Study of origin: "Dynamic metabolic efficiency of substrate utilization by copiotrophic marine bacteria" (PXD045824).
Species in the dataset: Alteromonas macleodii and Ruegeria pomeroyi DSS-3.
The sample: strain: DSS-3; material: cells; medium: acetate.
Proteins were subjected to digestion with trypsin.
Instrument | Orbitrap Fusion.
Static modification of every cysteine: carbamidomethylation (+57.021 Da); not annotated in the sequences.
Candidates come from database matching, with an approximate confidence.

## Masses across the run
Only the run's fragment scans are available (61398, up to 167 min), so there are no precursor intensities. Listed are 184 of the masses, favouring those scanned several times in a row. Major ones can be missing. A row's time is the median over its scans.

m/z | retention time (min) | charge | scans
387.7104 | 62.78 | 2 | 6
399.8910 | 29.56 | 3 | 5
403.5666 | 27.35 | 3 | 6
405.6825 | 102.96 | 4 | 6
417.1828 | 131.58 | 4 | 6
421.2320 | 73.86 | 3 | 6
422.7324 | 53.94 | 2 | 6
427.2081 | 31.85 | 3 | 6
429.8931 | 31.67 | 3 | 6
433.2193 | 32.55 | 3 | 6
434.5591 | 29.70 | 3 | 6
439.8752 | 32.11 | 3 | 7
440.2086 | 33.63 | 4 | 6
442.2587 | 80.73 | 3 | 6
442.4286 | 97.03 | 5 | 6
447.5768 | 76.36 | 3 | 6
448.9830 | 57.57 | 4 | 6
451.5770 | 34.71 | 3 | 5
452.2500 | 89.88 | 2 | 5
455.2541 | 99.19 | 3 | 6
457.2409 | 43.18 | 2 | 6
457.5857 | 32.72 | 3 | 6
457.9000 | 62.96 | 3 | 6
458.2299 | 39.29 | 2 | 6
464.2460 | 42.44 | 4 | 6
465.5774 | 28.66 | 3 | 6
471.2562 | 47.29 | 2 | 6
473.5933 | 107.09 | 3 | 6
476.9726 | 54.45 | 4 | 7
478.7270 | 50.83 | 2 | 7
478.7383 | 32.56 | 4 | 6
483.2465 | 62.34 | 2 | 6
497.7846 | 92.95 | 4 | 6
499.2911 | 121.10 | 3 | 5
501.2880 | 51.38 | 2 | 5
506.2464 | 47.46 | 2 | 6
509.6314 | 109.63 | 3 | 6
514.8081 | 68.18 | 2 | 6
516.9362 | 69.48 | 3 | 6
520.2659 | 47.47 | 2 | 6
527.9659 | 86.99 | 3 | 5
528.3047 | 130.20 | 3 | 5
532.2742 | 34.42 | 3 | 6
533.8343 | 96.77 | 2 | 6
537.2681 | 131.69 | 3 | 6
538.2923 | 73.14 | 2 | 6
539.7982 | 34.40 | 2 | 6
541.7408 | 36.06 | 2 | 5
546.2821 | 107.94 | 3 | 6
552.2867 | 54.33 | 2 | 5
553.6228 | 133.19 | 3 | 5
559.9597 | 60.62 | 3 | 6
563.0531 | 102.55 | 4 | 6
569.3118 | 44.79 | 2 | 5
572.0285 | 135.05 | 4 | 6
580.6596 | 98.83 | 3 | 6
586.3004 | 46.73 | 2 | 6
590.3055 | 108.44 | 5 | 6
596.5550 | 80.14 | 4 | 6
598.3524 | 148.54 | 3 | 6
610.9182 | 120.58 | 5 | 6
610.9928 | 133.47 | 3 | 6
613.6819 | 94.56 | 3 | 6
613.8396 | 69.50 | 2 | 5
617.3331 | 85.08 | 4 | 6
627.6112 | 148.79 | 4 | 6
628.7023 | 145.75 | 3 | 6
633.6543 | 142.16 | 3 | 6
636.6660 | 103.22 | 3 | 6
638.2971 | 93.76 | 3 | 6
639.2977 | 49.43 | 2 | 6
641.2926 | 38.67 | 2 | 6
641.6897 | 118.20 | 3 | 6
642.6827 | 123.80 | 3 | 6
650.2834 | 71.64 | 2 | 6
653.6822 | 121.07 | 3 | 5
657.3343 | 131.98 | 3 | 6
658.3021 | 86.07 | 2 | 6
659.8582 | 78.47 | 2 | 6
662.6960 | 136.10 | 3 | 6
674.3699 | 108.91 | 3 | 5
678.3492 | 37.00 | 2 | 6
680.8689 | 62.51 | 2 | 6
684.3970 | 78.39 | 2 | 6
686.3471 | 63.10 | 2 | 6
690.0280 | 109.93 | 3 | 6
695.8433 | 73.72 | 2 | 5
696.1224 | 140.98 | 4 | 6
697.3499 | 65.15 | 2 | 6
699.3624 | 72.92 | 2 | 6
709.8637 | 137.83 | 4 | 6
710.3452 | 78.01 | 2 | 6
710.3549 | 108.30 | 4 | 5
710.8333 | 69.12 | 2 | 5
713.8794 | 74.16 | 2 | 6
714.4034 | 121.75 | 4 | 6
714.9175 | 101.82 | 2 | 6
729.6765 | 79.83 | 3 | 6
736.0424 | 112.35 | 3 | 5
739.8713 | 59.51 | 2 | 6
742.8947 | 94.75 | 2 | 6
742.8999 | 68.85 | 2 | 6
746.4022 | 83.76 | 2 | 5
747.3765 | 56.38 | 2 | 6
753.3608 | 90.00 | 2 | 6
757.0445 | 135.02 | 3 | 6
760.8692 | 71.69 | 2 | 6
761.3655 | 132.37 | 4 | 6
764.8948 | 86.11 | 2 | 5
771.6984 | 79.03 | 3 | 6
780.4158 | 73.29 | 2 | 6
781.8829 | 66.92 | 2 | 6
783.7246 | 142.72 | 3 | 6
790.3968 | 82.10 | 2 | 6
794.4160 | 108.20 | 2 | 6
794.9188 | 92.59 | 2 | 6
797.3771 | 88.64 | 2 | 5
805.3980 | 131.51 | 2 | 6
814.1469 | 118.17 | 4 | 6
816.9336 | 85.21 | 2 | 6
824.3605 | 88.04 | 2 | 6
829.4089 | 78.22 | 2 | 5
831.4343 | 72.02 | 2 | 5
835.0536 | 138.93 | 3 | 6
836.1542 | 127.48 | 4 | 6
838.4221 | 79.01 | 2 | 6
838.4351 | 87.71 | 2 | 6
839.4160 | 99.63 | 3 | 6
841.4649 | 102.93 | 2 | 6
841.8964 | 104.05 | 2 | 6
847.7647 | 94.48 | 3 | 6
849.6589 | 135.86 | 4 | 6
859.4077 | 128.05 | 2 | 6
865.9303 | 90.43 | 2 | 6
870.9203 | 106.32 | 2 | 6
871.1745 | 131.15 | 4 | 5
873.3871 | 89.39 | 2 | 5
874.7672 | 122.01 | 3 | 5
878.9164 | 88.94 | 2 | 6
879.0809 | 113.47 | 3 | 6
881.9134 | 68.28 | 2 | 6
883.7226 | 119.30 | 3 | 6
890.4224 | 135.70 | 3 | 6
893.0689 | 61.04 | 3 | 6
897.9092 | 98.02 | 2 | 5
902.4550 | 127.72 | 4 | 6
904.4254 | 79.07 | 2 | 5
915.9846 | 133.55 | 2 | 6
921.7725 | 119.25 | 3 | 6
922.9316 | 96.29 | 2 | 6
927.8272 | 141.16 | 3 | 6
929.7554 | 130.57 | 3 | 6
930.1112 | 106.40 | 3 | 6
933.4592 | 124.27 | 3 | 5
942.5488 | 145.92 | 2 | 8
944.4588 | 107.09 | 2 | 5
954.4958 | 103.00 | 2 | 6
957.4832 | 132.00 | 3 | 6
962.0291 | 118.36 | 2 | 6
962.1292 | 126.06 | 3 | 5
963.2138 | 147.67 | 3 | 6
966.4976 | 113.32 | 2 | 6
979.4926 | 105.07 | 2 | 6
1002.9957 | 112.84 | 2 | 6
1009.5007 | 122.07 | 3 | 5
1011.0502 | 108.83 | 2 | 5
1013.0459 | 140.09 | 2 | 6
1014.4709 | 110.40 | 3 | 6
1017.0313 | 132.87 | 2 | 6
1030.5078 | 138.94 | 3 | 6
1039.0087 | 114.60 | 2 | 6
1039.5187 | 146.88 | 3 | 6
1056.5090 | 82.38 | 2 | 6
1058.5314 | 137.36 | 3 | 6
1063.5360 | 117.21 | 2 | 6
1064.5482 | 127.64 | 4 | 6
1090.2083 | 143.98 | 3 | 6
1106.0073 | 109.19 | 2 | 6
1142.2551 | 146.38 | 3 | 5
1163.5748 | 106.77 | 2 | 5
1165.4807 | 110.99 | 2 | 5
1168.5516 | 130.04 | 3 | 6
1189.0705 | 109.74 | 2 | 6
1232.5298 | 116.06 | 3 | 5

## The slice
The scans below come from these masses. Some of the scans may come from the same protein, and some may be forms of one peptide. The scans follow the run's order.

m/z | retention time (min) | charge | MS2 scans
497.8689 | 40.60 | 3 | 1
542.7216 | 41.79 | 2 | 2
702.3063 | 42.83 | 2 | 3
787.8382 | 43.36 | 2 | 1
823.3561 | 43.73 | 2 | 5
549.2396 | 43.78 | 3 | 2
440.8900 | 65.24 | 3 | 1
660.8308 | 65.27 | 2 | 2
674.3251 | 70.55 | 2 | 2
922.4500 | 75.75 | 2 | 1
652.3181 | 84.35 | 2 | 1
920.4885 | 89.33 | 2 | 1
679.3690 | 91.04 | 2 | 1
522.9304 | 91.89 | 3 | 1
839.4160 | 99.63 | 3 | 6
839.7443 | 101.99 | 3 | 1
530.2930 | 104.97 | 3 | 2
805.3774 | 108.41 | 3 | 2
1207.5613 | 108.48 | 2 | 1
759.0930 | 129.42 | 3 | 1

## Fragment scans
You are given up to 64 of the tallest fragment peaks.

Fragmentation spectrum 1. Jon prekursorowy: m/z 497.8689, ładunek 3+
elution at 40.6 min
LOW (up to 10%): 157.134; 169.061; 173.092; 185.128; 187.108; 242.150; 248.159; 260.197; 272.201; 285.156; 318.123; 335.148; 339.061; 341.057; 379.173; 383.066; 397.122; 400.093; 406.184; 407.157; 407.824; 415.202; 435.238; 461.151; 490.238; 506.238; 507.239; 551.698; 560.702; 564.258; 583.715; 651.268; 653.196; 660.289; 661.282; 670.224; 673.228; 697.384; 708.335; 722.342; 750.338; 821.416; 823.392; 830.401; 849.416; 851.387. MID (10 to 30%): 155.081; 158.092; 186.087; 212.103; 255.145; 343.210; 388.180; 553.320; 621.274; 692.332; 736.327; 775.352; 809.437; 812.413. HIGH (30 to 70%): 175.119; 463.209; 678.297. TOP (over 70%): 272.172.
Possible sequences: not identified

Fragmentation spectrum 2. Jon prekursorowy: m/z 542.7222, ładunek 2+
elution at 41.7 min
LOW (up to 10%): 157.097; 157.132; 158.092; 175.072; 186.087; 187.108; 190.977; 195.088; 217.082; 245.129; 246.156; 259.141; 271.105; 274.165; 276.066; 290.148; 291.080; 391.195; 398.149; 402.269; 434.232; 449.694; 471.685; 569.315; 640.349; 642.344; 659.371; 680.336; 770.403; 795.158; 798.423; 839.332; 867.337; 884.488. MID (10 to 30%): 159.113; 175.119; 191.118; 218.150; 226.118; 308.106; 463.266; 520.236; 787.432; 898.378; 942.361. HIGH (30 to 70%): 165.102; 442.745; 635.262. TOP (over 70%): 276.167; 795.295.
Possible sequences:
1. AAFCDEDTR [very strong]
From: Adenosine deaminase (add, Q5LPC1)
Annotation:
y1+: 175.119
y2+: 276.167
y3+: 391.195
y4+: 520.236
y5+: 635.262
y6+: 795.295
y6++: 398.149
y7+: 942.361
y7++: 471.685
b3+: 290.148
y1-NH3+: 158.092
y2-NH3+: 259.141
DT internal: 217.082
CD internal: 276.066
FC internal: 308.106

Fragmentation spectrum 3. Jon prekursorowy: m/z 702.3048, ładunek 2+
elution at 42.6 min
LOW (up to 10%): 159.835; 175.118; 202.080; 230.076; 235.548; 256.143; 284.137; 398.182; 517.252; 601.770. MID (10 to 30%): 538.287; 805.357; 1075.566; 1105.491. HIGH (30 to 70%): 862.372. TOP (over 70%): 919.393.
Possible sequences:
1. SGGPWGGGGSSGGGGNR [strong]
From: Protein HflK (SPO1329, Q5LTT3)
Annotation:
y1+: 175.118
y6+: 517.252
y10+: 805.357
y11+: 862.372
y12+: 919.393
y13+: 1105.491
y14++: 601.770
b3+: 202.080
PW-CO internal: 256.143
PW internal: 284.137
GGPW internal: 398.182

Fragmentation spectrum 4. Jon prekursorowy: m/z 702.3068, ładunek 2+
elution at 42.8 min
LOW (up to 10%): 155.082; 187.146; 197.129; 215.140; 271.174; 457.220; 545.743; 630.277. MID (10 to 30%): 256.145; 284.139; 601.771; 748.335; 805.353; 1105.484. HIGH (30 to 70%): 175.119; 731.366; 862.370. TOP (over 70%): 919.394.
The same precursor as scan 3 and at about the same time. The peaks in common include that scan's y1+, y10+, y11+, y12+, y13+ and y14++.
Possible sequences:
1. SGGPWGGGGSSGGGGNR [very strong]
From: Protein HflK (SPO1329, Q5LTT3)
Annotation:
y1+: 175.119
y9+: 748.335
y10+: 805.353
y11+: 862.370
y12+: 919.394
y13+: 1105.484
y14++: 601.771
y15++: 630.277
GP internal: 155.082
PW-CO internal: 256.145
PW internal: 284.139

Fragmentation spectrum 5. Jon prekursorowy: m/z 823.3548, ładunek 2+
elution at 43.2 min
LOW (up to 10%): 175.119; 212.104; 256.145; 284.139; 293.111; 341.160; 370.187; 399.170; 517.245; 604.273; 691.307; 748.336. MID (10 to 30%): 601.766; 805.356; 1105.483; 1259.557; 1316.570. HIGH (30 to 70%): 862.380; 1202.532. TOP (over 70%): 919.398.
Compared with scan 4, this peptide measures about 242.10 Da heavier. The peaks in common include scan 4's y1+, y9+, y10+, y11+, y12+, y13+ and y14++.
Possible sequences:
1. AGNSGGPWGGGGSSGGGGNR [very strong]
From: Protein HflK (SPO1329, Q5LTT3)
Annotation:
y1+: 175.119
y6+: 517.245
y7+: 604.273
y8+: 691.307
y9+: 748.336
y10+: 805.356
y11+: 862.380
y12+: 919.398
y13+: 1105.483
y14+: 1202.532
y14++: 601.766
y15+: 1259.557
y16+: 1316.570
GGP internal: 212.104
PW-CO internal: 256.145
PW internal: 284.139
GPW internal: 341.160

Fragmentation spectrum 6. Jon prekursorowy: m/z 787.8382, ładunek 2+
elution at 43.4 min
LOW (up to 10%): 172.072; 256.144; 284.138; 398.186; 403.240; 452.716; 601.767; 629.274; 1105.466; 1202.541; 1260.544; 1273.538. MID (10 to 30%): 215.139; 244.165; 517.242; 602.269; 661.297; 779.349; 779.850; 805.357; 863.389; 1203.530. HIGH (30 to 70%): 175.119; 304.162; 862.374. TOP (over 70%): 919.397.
Against scan 5, the neutral mass is about 71.03 Da lighter. Recurring here: that scan's y1+, y6+, y10+, y11+, y12+, y13+, y14+ and y14++.
Possible sequences:
1. GNSGGPWGGGGSSGGGGNR [strong]
From: Protein HflK (SPO1329, Q5LTT3)
Annotation:
y1+: 175.119
y6+: 517.242
y10+: 805.357
y11+: 862.374
y12+: 919.397
y13+: 1105.466
y14+: 1202.541
y14++: 601.767
b2+: 172.072
PW-CO internal: 256.144
PW internal: 284.138

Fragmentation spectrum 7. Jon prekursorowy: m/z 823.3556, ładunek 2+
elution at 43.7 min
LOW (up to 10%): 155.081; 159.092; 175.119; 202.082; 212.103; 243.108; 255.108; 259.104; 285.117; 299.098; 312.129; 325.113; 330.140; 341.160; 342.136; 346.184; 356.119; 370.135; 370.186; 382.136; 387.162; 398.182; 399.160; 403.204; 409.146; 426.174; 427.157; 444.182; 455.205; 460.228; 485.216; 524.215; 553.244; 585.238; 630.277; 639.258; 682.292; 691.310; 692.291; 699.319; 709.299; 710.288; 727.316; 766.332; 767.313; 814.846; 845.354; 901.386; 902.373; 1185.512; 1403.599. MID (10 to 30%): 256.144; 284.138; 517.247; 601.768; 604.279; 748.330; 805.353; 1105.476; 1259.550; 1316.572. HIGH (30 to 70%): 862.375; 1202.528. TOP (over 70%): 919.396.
Same precursor as scan 5. Shared peaks include that scan's y10+, y11+, y12+, y13+, y14+, y14++, y15+ and y16+.
Possible sequences:
1. AGNSGGPWGGGGSSGGGGNR [very strong]
From: Protein HflK (SPO1329, Q5LTT3)
Annotation:
y1+: 175.119
y3+: 346.184
y4+: 403.204
y5+: 460.228
y6+: 517.247
y7+: 604.279
y8+: 691.310
y9+: 748.330
y10+: 805.353
y11+: 862.375
y12+: 919.396
y13+: 1105.476
y13++: 553.244
y14+: 1202.528
y14++: 601.768
y15+: 1259.550
y15++: 630.277
y16+: 1316.572
y17+: 1403.599
b3+: 243.108
b4+: 330.140
b5+: 387.162
b6+: 444.182
b8+: 727.316
y11-NH3+: 845.354
y12-H2O+: 901.386
y12-NH3+: 902.373
y14-NH3+: 1185.512
b4-H2O+: 312.129
b5-NH3+: 370.135
b6-H2O+: 426.174
b6-NH3+: 427.157
b7-NH3+: 524.215
b8-H2O+: 709.299
b8-NH3+: 710.288
b9-H2O+: 766.332
b9-NH3+: 767.313
a8+: 699.319
p-NH3++: 814.846
GP internal: 155.081
NS internal: 202.082
GGP internal: 212.103
PW-CO internal: 256.144
GNS internal: 259.104
PW internal: 284.138
GPW internal: 341.160
GGPW internal: 398.182
PWGGG internal: 455.205
W immonium: 159.092

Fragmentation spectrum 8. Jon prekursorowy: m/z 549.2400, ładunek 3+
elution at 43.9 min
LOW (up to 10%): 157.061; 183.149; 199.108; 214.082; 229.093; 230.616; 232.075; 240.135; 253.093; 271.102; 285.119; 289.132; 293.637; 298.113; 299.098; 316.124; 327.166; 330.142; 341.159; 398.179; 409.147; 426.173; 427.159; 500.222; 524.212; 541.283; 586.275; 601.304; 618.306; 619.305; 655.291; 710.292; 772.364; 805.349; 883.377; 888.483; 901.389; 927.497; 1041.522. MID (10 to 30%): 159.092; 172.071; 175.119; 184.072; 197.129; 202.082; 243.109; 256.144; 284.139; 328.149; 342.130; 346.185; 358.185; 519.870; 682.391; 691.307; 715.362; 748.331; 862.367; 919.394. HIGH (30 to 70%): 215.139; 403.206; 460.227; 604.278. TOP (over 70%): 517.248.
The same neutral mass as scan 7, at another charge and at about the same time. The peaks in common include scan 7's y5+, y6+, y7+, y8+, y9+, y10+, y11+ and y12+.
Possible sequences:
1. AGNSGGPWGGGGSSGGGGNR [very strong]
From: Protein HflK (SPO1329, Q5LTT3)
Annotation:
y1+: 175.119
y3+: 346.185
y4+: 403.206
y5+: 460.227
y5++: 230.616
y6+: 517.248
y7+: 604.278
y8+: 691.307
y9+: 748.331
y10+: 805.349
y11+: 862.367
y12+: 919.394
b3+: 243.109
b4+: 330.142
y6-NH3+: 500.222
y7-H2O+: 586.275
y7-H2O++: 293.637
y12-H2O+: 901.389
b6-H2O+: 426.173
b6-NH3+: 427.159
b7-NH3+: 524.212
b8-NH3+: 710.292
GN internal: 172.071
NS-H2O internal: 184.072
NS internal: 202.082
GGN internal: 229.093
PW-CO internal: 256.144
PW internal: 284.139
GNSG internal: 316.124
GPW internal: 341.159
GGPW internal: 398.179
W immonium: 159.092

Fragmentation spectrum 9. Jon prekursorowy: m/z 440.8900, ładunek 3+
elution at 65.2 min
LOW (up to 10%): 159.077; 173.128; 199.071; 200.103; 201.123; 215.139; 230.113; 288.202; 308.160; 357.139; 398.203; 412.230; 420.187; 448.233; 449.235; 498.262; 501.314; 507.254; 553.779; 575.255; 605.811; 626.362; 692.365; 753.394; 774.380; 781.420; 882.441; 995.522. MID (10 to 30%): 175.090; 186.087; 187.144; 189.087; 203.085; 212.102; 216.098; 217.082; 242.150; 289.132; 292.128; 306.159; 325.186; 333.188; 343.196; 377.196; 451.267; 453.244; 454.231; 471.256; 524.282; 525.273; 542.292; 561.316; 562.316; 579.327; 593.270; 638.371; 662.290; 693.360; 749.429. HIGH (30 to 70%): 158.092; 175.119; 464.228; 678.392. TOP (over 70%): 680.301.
Possible sequences:
1. QTIQAVSESAMR [very strong]
From: Protein HflK (SPO1329, Q5LTT3)
Annotation:
y1+: 175.119
y2+: 306.159
y3+: 377.196
y4+: 464.228
y5+: 593.270
y6+: 680.301
y11+++: 398.203
b2+: 230.113
b3+: 343.196
b4+: 471.256
b5+: 542.292
y1-NH3+: 158.092
y2-NH3+: 289.132
y5-H2O+: 575.255
y6-H2O+: 662.290
b2-H2O+: 212.102
b3-H2O+: 325.186
b4-H2O+: 453.244
b4-NH3+: 454.231
b5-H2O+: 524.282
SA internal: 159.077
TI-CO internal: 187.144
SE-CO internal: 189.087
SE-H2O internal: 199.071
QA internal: 200.103
TI internal: 215.139
SE internal: 217.082
IQ internal: 242.150
Further peaks fit a co-eluting peptide: MAVQYLR, charge 2, m/z 440.74; its peaks: b2+ 203.085, y2+ 288.202, y3+ 451.267, y4+ 579.327, y5+ 678.392, y6+ 749.429

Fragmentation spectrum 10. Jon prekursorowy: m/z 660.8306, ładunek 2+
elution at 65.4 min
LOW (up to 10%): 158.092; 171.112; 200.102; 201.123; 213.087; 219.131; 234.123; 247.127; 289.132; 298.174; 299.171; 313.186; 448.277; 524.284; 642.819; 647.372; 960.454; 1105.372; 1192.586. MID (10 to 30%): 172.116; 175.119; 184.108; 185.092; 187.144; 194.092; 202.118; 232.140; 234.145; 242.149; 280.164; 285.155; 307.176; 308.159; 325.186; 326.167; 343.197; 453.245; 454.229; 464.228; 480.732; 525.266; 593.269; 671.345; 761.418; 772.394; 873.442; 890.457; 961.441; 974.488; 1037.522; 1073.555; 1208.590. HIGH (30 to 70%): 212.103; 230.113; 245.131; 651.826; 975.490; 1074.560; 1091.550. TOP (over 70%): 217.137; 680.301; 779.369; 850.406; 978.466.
The same neutral mass as scan 9, at another charge and at about the same time. Shared peaks include that scan's b2+, b3+, y1+, y4+, y5+ and y6+.
Possible sequences:
1. QTIQAVSESAMR [very strong]
From: Protein HflK (SPO1329, Q5LTT3)
Annotation:
y1+: 175.119
y4+: 464.228
y5+: 593.269
y6+: 680.301
y7+: 779.369
y8+: 850.406
y9+: 978.466
y10+: 1091.550
y11+: 1192.586
b2+: 230.113
b3+: 343.197
y1-NH3+: 158.092
y2-NH3+: 289.132
y9-H2O+: 960.454
y9-NH3+: 961.441
y9-H2O++: 480.732
b2-H2O+: 212.103
b2-NH3+: 213.087
b3-H2O+: 325.186
b3-NH3+: 326.167
b4-H2O+: 453.245
b4-NH3+: 454.229
b5-H2O+: 524.284
b5-NH3+: 525.266
a2+: 202.118
p-H2O++: 651.826
AV internal: 171.112
QA internal: 200.102
IQ internal: 242.149
QAV internal: 299.171
IQA internal: 313.186
Further peaks fit a co-eluting peptide: MIVTTTPNVEGR, charge 2, m/z 659.34; its peaks: y2+ 232.140, b2+ 245.131, y6+ 671.345, y7+ 772.394, y8+ 873.442, y9+ 974.488, y10+ 1073.555

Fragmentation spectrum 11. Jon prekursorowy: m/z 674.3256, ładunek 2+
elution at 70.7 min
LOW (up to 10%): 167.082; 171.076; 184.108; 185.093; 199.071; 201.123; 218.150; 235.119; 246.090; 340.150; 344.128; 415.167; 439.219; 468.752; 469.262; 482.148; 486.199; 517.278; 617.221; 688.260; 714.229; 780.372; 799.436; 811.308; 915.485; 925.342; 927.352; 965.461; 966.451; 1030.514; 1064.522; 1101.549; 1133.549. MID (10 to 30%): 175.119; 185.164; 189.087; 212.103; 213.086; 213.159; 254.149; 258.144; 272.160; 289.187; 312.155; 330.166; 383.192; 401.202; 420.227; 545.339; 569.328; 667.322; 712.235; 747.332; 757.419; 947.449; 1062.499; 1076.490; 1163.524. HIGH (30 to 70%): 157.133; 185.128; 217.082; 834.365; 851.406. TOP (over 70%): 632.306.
Possible sequences:
1. ALSELSDPDMAAK [very strong]
From: Glycine betaine/proline ABC transporter, periplasmic substrate-binding protein (SPOA0231, Q5LKZ8)
Annotation:
y2+: 218.150
y3+: 289.187
y4+: 420.227
y6+: 632.306
y7+: 747.332
y8+: 834.365
y9+: 947.449
y10+: 1076.490
y11+: 1163.524
b2+: 185.128
b3+: 272.160
b4+: 401.202
y2-NH3+: 201.123
b3-H2O+: 254.149
b4-H2O+: 383.192
a2+: 157.133
DP-CO internal: 185.093
SE-CO internal: 189.087
SE-H2O internal: 199.071
DP internal: 213.086
SE internal: 217.082
LSE-H2O internal: 312.155
LSE internal: 330.166
PDM internal: 344.128
PDMA internal: 415.167
PDMAA internal: 486.199
Further peaks fit a co-eluting peptide: MNADGTPDIGSIR, charge 2, m/z 673.82; its peaks: y1+ 175.119, b2+ 246.090, y5+ 545.339, y7+ 757.419, y9+ 915.485, y10+ 1030.514, y11+ 1101.549

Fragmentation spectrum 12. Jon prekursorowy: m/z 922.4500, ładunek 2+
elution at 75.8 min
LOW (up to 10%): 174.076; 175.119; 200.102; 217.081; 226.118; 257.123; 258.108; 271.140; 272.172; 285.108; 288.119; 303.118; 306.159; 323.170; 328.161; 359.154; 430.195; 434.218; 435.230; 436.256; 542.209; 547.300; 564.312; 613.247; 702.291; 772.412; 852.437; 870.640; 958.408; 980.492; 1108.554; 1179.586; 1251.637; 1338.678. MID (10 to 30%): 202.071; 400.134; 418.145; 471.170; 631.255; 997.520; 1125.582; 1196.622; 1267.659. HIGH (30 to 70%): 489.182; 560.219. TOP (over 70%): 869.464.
Possible sequences: none found

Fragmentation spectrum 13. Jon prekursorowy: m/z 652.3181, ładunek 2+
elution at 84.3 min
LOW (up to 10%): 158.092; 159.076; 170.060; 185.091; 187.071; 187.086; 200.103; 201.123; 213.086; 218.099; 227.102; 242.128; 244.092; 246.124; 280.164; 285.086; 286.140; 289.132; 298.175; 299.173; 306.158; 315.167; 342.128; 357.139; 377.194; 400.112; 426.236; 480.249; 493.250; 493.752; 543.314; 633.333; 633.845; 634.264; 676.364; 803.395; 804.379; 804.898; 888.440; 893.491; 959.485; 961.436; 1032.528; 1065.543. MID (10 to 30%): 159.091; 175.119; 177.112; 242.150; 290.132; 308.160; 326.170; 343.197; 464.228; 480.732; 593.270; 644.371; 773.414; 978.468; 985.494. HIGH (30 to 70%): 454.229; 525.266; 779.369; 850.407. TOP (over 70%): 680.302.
Compared with scan 10, the neutral mass is about 17.03 Da lighter. Shared peaks include scan 10's y1+, y4+, y5+, y6+, y7+, y8+ and y9+. Moved by the same mass: that scan's b2+ to 213.086, b3+ to 326.170.
Possible sequences:
1. [Gln->pyro-Glu]-QTIQAVSESAMR [very strong]
From: Protein HflK (SPO1329, Q5LTT3)
Annotation:
y1+: 175.119
y2+: 306.158
y3+: 377.194
y4+: 464.228
y5+: 593.270
y6+: 680.302
y7+: 779.369
y8+: 850.407
y9+: 978.468
b2+: 213.086
b3+: 326.170
b4+: 454.229
b5+: 525.266
y1-NH3+: 158.092
y2-NH3+: 289.132
y9-NH3+: 961.436
y9-H2O++: 480.732
b3-H2O+: 308.160
a2+: 185.091
a3+: 298.175
a4+: 426.236
SA internal: 159.076
QA internal: 200.103
IQ internal: 242.150
QAV internal: 299.173
TIQ internal: 343.197

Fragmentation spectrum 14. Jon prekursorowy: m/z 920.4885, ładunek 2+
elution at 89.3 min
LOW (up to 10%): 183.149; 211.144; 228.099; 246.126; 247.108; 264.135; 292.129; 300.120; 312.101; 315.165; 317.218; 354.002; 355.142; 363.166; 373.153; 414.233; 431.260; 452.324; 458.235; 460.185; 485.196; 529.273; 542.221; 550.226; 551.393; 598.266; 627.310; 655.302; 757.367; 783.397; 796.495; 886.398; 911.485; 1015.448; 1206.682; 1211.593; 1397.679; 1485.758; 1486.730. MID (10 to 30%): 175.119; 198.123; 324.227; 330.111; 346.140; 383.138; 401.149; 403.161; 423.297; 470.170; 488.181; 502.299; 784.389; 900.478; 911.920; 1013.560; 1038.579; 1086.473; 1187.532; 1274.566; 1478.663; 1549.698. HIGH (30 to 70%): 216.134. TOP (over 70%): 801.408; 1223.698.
Possible sequences: none found
Some peaks fit a peptide that may have been co-isolated: QYAGFSTAEESNAFYR, charge 2, m/z 920.91; its peaks: y1+ 175.119, b2+ 292.129, b3+ 363.166, y6+ 757.367, y8+ 1015.448, y10+ 1187.532, y11+ 1274.566, y13+ 1478.663, y14+ 1549.698

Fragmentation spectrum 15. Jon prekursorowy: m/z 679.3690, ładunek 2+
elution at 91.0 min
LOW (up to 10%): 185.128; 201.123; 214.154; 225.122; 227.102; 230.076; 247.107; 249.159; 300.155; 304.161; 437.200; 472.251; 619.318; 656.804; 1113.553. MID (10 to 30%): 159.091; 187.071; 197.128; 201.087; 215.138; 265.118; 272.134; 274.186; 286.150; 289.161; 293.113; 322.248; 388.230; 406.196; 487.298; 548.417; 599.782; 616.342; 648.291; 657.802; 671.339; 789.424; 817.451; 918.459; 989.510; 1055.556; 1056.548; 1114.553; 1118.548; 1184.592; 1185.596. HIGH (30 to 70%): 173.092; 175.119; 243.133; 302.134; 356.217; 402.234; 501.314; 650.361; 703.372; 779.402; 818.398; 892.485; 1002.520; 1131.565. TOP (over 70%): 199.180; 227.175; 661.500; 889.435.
Possible sequences:
1. LLELADSDNIVR [very strong]
From: Cyclic nucleotide-binding protein (SPO1615, Q5LSZ9)
Annotation:
y1+: 175.119
y2+: 274.186
y4+: 501.314
y5+: 616.342
y6+: 703.372
y7+: 818.398
y8+: 889.435
y9+: 1002.520
y10+: 1131.565
b2+: 227.175
b3+: 356.217
y10-H2O+: 1113.553
a2+: 199.180
LA internal: 185.128
AD internal: 187.071
LE-CO internal: 215.138
LE-H2O internal: 225.122
DN internal: 230.076
LE internal: 243.133
LAD internal: 300.155
y10-H2O+ iso1: 1114.553

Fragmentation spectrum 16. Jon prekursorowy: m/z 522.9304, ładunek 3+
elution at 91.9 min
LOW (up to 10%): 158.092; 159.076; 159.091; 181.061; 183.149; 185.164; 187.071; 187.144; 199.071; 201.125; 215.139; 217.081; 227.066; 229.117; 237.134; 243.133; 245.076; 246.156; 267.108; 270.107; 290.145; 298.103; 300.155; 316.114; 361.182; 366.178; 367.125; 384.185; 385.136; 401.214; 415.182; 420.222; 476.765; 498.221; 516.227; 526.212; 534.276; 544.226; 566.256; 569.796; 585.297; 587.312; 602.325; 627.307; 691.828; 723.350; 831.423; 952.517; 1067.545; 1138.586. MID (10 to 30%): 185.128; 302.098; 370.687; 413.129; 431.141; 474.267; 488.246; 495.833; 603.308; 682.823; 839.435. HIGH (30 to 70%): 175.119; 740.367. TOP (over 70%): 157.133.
Possible sequences:
1. AIEDADLVHELADR [very strong]
From: Adenosine deaminase (add, Q5LPC1)
Annotation:
y1+: 175.119
y2+: 290.145
y3+: 361.182
y4+: 474.267
y5+: 603.308
y6+: 740.367
y6++: 370.687
y7+: 839.435
y7++: 420.222
y8+: 952.517
y8++: 476.765
y9+: 1067.545
y9++: 534.276
y10+: 1138.586
y10++: 569.796
y11++: 627.307
y12++: 691.828
b2+: 185.128
y1-NH3+: 158.092
y5-H2O+: 585.297
y12-H2O++: 682.823
a2+: 157.133
DA-CO internal: 159.076
DA internal: 187.071
DL-CO internal: 201.125
IE-CO internal: 215.139
ED-CO internal: 217.081
ED-H2O internal: 227.066
DL internal: 229.117
VH internal: 237.134
IE internal: 243.133
ED internal: 245.076
HE internal: 267.108
EDA-H2O internal: 298.103
ADL internal: 300.155
DAD internal: 302.098
EDA internal: 316.114
VHE internal: 366.178
DADL internal: 415.182
EDAD internal: 431.141

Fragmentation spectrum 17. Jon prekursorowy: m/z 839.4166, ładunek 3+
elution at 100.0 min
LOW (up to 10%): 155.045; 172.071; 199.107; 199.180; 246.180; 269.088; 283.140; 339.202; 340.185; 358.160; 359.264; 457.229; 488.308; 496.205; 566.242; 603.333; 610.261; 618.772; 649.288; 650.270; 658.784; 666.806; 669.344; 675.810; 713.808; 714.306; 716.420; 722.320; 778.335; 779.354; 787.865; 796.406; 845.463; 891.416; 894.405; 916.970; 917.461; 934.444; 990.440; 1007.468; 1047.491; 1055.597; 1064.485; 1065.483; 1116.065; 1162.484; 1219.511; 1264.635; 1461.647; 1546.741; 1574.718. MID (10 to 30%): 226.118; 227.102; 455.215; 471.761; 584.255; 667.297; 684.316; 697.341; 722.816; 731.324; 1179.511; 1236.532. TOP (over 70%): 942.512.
Possible sequences:
1. GNNGGQRPPEGDGPQIPEIDELVK [very strong]
From: Protein HflK (SPO1329, Q5LTT3)
Annotation:
y2+: 246.180
y3+: 359.264
y4+: 488.308
y5+: 603.333
y6+: 716.420
y7+: 845.463
y8+: 942.512
y8++: 471.761
y9+: 1055.597
y17++: 916.970
y21++: 1116.065
b2+: 172.071
b7+: 684.316
b10+: 1007.468
b11+: 1064.485
b12+: 1179.511
b13+: 1236.532
b13++: 618.772
b14++: 667.297
b15+: 1461.647
b15++: 731.324
b16+: 1574.718
b16++: 787.865
b2-NH3+: 155.045
b3-NH3+: 269.088
b10-NH3+: 990.440
b12-NH3+: 1162.484
b13-NH3+: 1219.511
b13-NH3++: 610.261
b14-NH3++: 658.784
b15-H2O++: 722.320
b15-NH3++: 722.816
b16-NH3++: 779.354
a16+: 1546.741
PE-CO internal: 199.107
PQ internal: 226.118
PE internal: 227.102
GPQ internal: 283.140
PQI internal: 339.202
IPE internal: 340.185
EID internal: 358.160
PEID internal: 455.215
DELV internal: 457.229
PPEGD internal: 496.205
PEIDE internal: 584.255
PEIDEL internal: 697.341

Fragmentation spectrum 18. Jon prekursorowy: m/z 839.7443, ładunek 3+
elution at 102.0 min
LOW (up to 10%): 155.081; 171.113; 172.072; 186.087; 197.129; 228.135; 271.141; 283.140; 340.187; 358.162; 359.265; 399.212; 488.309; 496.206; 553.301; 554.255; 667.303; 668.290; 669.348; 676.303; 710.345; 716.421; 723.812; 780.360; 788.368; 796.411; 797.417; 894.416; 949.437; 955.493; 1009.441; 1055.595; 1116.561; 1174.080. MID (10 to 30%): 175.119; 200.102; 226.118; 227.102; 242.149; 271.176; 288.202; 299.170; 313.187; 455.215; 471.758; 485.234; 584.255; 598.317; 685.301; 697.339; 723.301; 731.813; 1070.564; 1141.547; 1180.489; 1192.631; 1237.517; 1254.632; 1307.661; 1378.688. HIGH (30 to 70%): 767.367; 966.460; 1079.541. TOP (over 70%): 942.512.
Relative to scan 17, the neutral mass is about 0.98 Da heavier. Shared peaks include that scan's b2+, y3+, y4+, y6+, y8+, y8++ and y9+. Moved by the same mass, divided by the ion's charge: that scan's b7+ to 685.301, b12+ to 1180.489, b13+ to 1237.517, b15++ to 731.813, b16++ to 788.368.
Possible sequences:
1. GNN[Deamidated]GGQRPPEGDGPQIPEIDELVK [moderate]
2. GNNGGQ[Deamidated]RPPEGDGPQIPEIDELVK [very weak]
From: Protein HflK (SPO1329, Q5LTT3)
Annotation (best match):
y3+: 359.265
y4+: 488.309
y6+: 716.421
y8+: 942.512
y8++: 471.758
y9+: 1055.595
b2+: 172.072
b7+: 685.301
b12+: 1180.489
b13+: 1237.517
b15++: 731.813
b16++: 788.368
b15-NH3++: 723.301
b19-NH3++: 949.437
GPQ internal: 283.140
IPE internal: 340.187
EID internal: 358.162
GGQR internal: 399.212
PEID internal: 455.215
PPEGD internal: 496.206
PEIDE internal: 584.255
PEIDEL internal: 697.339

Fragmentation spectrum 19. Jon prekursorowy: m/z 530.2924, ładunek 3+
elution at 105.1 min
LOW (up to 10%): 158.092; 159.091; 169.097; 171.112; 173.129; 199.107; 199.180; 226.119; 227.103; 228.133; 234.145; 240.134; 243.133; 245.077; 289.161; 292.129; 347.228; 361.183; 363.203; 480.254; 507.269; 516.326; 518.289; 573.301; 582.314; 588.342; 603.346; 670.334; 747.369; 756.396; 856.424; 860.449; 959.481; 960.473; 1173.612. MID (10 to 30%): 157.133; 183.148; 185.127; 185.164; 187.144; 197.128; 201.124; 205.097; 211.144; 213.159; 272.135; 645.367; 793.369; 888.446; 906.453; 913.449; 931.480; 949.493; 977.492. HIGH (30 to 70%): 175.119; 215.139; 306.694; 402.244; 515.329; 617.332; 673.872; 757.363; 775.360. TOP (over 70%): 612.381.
Possible sequences:
1. EIIAQSELAPILNR, carrying a sodium ion in place of a proton (+21.982 Da) at an undetermined site [strong]
From: Protein HflK (SPO1329, Q5LTT3)
Annotation:
y1+: 175.119
y2+: 289.161
y3+: 402.244
y4+: 515.329
y5+: 612.381
y5++: 306.694
y11++: 617.332
y12++: 673.872
b2+: 243.133
b7+: 793.369
b8+: 906.453
b9+: 977.492
y1-NH3+: 158.092
y2-NH3+: 272.135
y10-NH3++: 573.301
b7-H2O+: 775.360
b8-H2O+: 888.446
b9-H2O+: 959.481
a2+: 215.139
a9+: 949.493
IA-CO internal: 157.133
AP internal: 169.097
PI-CO internal: 183.148
IA internal: 185.127
PI internal: 211.144
LN internal: 228.133

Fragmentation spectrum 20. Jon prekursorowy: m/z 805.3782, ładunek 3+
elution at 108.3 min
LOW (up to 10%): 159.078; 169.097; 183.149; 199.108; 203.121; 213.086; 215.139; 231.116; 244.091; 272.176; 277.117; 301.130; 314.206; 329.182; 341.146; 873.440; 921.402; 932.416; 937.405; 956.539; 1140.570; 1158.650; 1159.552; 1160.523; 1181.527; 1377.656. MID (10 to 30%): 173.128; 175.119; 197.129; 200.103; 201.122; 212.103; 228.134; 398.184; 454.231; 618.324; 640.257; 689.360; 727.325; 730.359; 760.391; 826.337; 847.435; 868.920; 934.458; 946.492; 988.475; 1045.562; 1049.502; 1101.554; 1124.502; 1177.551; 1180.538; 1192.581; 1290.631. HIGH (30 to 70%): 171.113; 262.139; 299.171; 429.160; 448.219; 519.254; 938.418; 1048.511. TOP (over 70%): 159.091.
Possible sequences:
1. VAQPTDDPNWLENSSAAVAWDK [very strong]
From: Glycine betaine/proline ABC transporter, periplasmic substrate-binding protein (SPOA0231, Q5LKZ8)
Annotation:
y2+: 262.139
y3+: 448.219
y4+: 519.254
y5+: 618.324
y6+: 689.360
y7+: 760.391
y8+: 847.435
y9+: 934.458
y10+: 1048.511
y11+: 1177.551
y12+: 1290.631
b2+: 171.113
b3+: 299.171
b7+: 727.325
b9+: 938.418
b10+: 1124.502
y11-H2O+: 1159.552
y11-NH3+: 1160.523
b9-NH3+: 921.402
SA internal: 159.078
PT internal: 199.108
AQ internal: 200.103
PN internal: 212.103
DP internal: 213.086
EN internal: 244.091
NW internal: 301.130
SAAV internal: 329.182
PNW internal: 398.184
PTDD internal: 429.160
PTDDPN internal: 640.257
W immonium: 159.091

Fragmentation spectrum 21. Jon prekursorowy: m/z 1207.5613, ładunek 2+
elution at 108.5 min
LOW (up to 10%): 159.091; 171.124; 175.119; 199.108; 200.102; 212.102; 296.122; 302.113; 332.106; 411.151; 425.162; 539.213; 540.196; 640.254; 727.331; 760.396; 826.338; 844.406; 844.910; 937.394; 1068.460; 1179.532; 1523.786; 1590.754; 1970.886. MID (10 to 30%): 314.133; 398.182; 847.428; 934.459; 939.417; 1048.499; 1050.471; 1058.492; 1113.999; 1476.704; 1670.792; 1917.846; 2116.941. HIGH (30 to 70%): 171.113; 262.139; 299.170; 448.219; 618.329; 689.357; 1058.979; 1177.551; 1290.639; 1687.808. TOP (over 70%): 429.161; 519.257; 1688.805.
Same neutral mass as scan 20, at another charge and at about the same time. The peaks in common include scan 20's y5+, y6+, y7+, y8+, y9+, y10+, y11+ and y12+.
Possible sequences:
1. VAQPTDDPNWLENSSAAVAWDK [very strong]
From: Glycine betaine/proline ABC transporter, periplasmic substrate-binding protein (SPOA0231, Q5LKZ8)
Annotation:
y2+: 262.139
y3+: 448.219
y4+: 519.257
y5+: 618.329
y6+: 689.357
y7+: 760.396
y8+: 847.428
y9+: 934.459
y10+: 1048.499
y11+: 1177.551
y12+: 1290.639
y13+: 1476.704
y14+: 1590.754
y15+: 1687.808
y15++: 844.406
y17+: 1917.846
y19++: 1058.492
b2+: 171.113
b3+: 299.170
b7+: 727.331
y15-NH3+: 1670.792
y20-NH3++: 1113.999
PT internal: 199.108
AQ internal: 200.102
PN internal: 212.102
PTD-H2O internal: 296.122
WD internal: 302.113
PTD internal: 314.133
TDD internal: 332.106
PNW internal: 398.182
PTDD internal: 429.161
PTDDPN internal: 640.254
W immonium: 159.091
y15++ iso1: 844.910
y15+ iso1: 1688.805

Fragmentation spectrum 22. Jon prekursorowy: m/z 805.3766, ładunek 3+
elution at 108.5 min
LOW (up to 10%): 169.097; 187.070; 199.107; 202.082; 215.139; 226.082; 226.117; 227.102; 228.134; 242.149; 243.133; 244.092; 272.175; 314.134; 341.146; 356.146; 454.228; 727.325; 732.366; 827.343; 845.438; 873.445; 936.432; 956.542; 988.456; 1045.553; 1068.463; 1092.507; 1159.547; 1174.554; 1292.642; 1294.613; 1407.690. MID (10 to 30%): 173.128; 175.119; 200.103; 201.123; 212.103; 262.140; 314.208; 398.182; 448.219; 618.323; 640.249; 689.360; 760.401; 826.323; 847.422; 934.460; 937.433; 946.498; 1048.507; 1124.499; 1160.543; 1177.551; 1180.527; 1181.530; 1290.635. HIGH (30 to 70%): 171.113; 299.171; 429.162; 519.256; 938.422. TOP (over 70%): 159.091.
The same neutral mass as scan 21, in a different charge state and at about the same time. Shared peaks include scan 21's y5+, y6+, y7+, y8+, y9+, y10+, y11+ and y12+.
Possible sequences:
1. VAQPTDDPNWLENSSAAVAWDK [very strong]
From: Glycine betaine/proline ABC transporter, periplasmic substrate-binding protein (SPOA0231, Q5LKZ8)
Annotation:
y2+: 262.140
y3+: 448.219
y4+: 519.256
y5+: 618.323
y6+: 689.360
y7+: 760.401
y8+: 847.422
y9+: 934.460
y10+: 1048.507
y11+: 1177.551
y12+: 1290.635
b2+: 171.113
b3+: 299.171
b7+: 727.325
b9+: 938.422
b10+: 1124.499
y11-H2O+: 1159.547
PT internal: 199.107
AQ internal: 200.103
NS internal: 202.082
PN internal: 212.103
LE-CO internal: 215.139
EN-H2O internal: 226.082
QP internal: 226.117
AAV internal: 242.149
LE internal: 243.133
EN internal: 244.092
PTD internal: 314.134
PNW internal: 398.182
PTDD internal: 429.162
W immonium: 159.091

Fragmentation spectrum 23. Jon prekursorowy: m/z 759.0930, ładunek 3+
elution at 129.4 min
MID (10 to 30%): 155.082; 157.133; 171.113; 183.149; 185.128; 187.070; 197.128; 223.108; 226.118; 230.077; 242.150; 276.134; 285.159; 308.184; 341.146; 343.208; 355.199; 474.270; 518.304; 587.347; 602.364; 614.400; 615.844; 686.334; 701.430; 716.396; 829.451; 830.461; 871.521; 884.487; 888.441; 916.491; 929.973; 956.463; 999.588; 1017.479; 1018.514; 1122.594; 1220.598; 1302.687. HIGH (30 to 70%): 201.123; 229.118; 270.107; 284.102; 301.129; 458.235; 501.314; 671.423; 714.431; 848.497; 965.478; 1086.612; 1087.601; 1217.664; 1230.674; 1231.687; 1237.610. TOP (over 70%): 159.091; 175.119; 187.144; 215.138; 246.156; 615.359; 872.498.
Possible sequences:
1. LKDLIQLTLDSYNSGINIVR [strong]
From: Protein HflK (SPO1329, Q5LTT3)
Annotation:
y1+: 175.119
y4+: 501.314
y5+: 614.400
y6+: 671.423
y8+: 872.498
y10+: 1122.594
y11+: 1237.610
y9-NH3+: 1018.514
y11-NH3+: 1220.598

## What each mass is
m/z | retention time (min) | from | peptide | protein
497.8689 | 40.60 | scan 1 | unlabelled | -
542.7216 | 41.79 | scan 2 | AAFCDEDTR | add
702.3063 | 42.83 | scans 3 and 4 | SGGPWGGGGSSGGGGNR | Protein HflK (Q5LTT3)
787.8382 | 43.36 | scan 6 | GNSGGPWGGGGSSGGGGNR | Protein HflK (Q5LTT3)
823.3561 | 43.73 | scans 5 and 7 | AGNSGGPWGGGGSSGGGGNR | Protein HflK (Q5LTT3)
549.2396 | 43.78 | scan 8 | AGNSGGPWGGGGSSGGGGNR | Protein HflK (Q5LTT3)
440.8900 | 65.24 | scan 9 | QTIQAVSESAMR | Protein HflK (Q5LTT3)
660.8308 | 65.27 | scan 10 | QTIQAVSESAMR | Protein HflK (Q5LTT3)
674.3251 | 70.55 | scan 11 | ALSELSDPDMAAK | Glycine betaine/proline ABC transporter, periplasmic substrate-binding protein (Q5LKZ8)
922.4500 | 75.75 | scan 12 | unlabelled | -
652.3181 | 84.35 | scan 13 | [Gln->pyro-Glu]-QTIQAVSESAMR | Protein HflK (Q5LTT3)
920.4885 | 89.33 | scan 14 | unlabelled | -
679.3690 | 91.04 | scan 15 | LLELADSDNIVR | Cyclic nucleotide-binding protein (Q5LSZ9)
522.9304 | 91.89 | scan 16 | AIEDADLVHELADR | add
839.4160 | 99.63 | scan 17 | GNNGGQRPPEGDGPQIPEIDELVK | Protein HflK (Q5LTT3)
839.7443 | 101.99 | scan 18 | GNN[Deamidated]GGQRPPEGDGPQIPEIDELVK (site uncertain) | Protein HflK (Q5LTT3)
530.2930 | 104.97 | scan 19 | EIIAQSELAPILNR plus a sodium ion in place of a proton (+21.982 Da), site not determined | Protein HflK (Q5LTT3)
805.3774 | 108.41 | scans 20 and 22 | VAQPTDDPNWLENSSAAVAWDK | Glycine betaine/proline ABC transporter, periplasmic substrate-binding protein (Q5LKZ8)
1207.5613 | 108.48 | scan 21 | VAQPTDDPNWLENSSAAVAWDK | Glycine betaine/proline ABC transporter, periplasmic substrate-binding protein (Q5LKZ8)
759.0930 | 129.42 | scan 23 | LKDLIQLTLDSYNSGINIVR | Protein HflK (Q5LTT3)

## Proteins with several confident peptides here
- Scans 2 and 16: 2 peptides of Adenosine deaminase (add, Q5LPC1). These scans cover residues 225-238 and 315-323 of its 333 residues.
- Scans 3, 4, 5, 6, 7, 8, 9, 10, 13, 17, 18, 19 and 23: 7 peptides of Protein HflK (SPO1329, Q5LTT3). These scans cover residues 2-45, 194-219 and 228-247 of its 383 residues.
- Scans 11, 20, 21 and 22: 2 peptides of Glycine betaine/proline ABC transporter, periplasmic substrate-binding protein (SPOA0231, Q5LKZ8). These scans cover residues 125-137 and 229-250 of its 313 residues.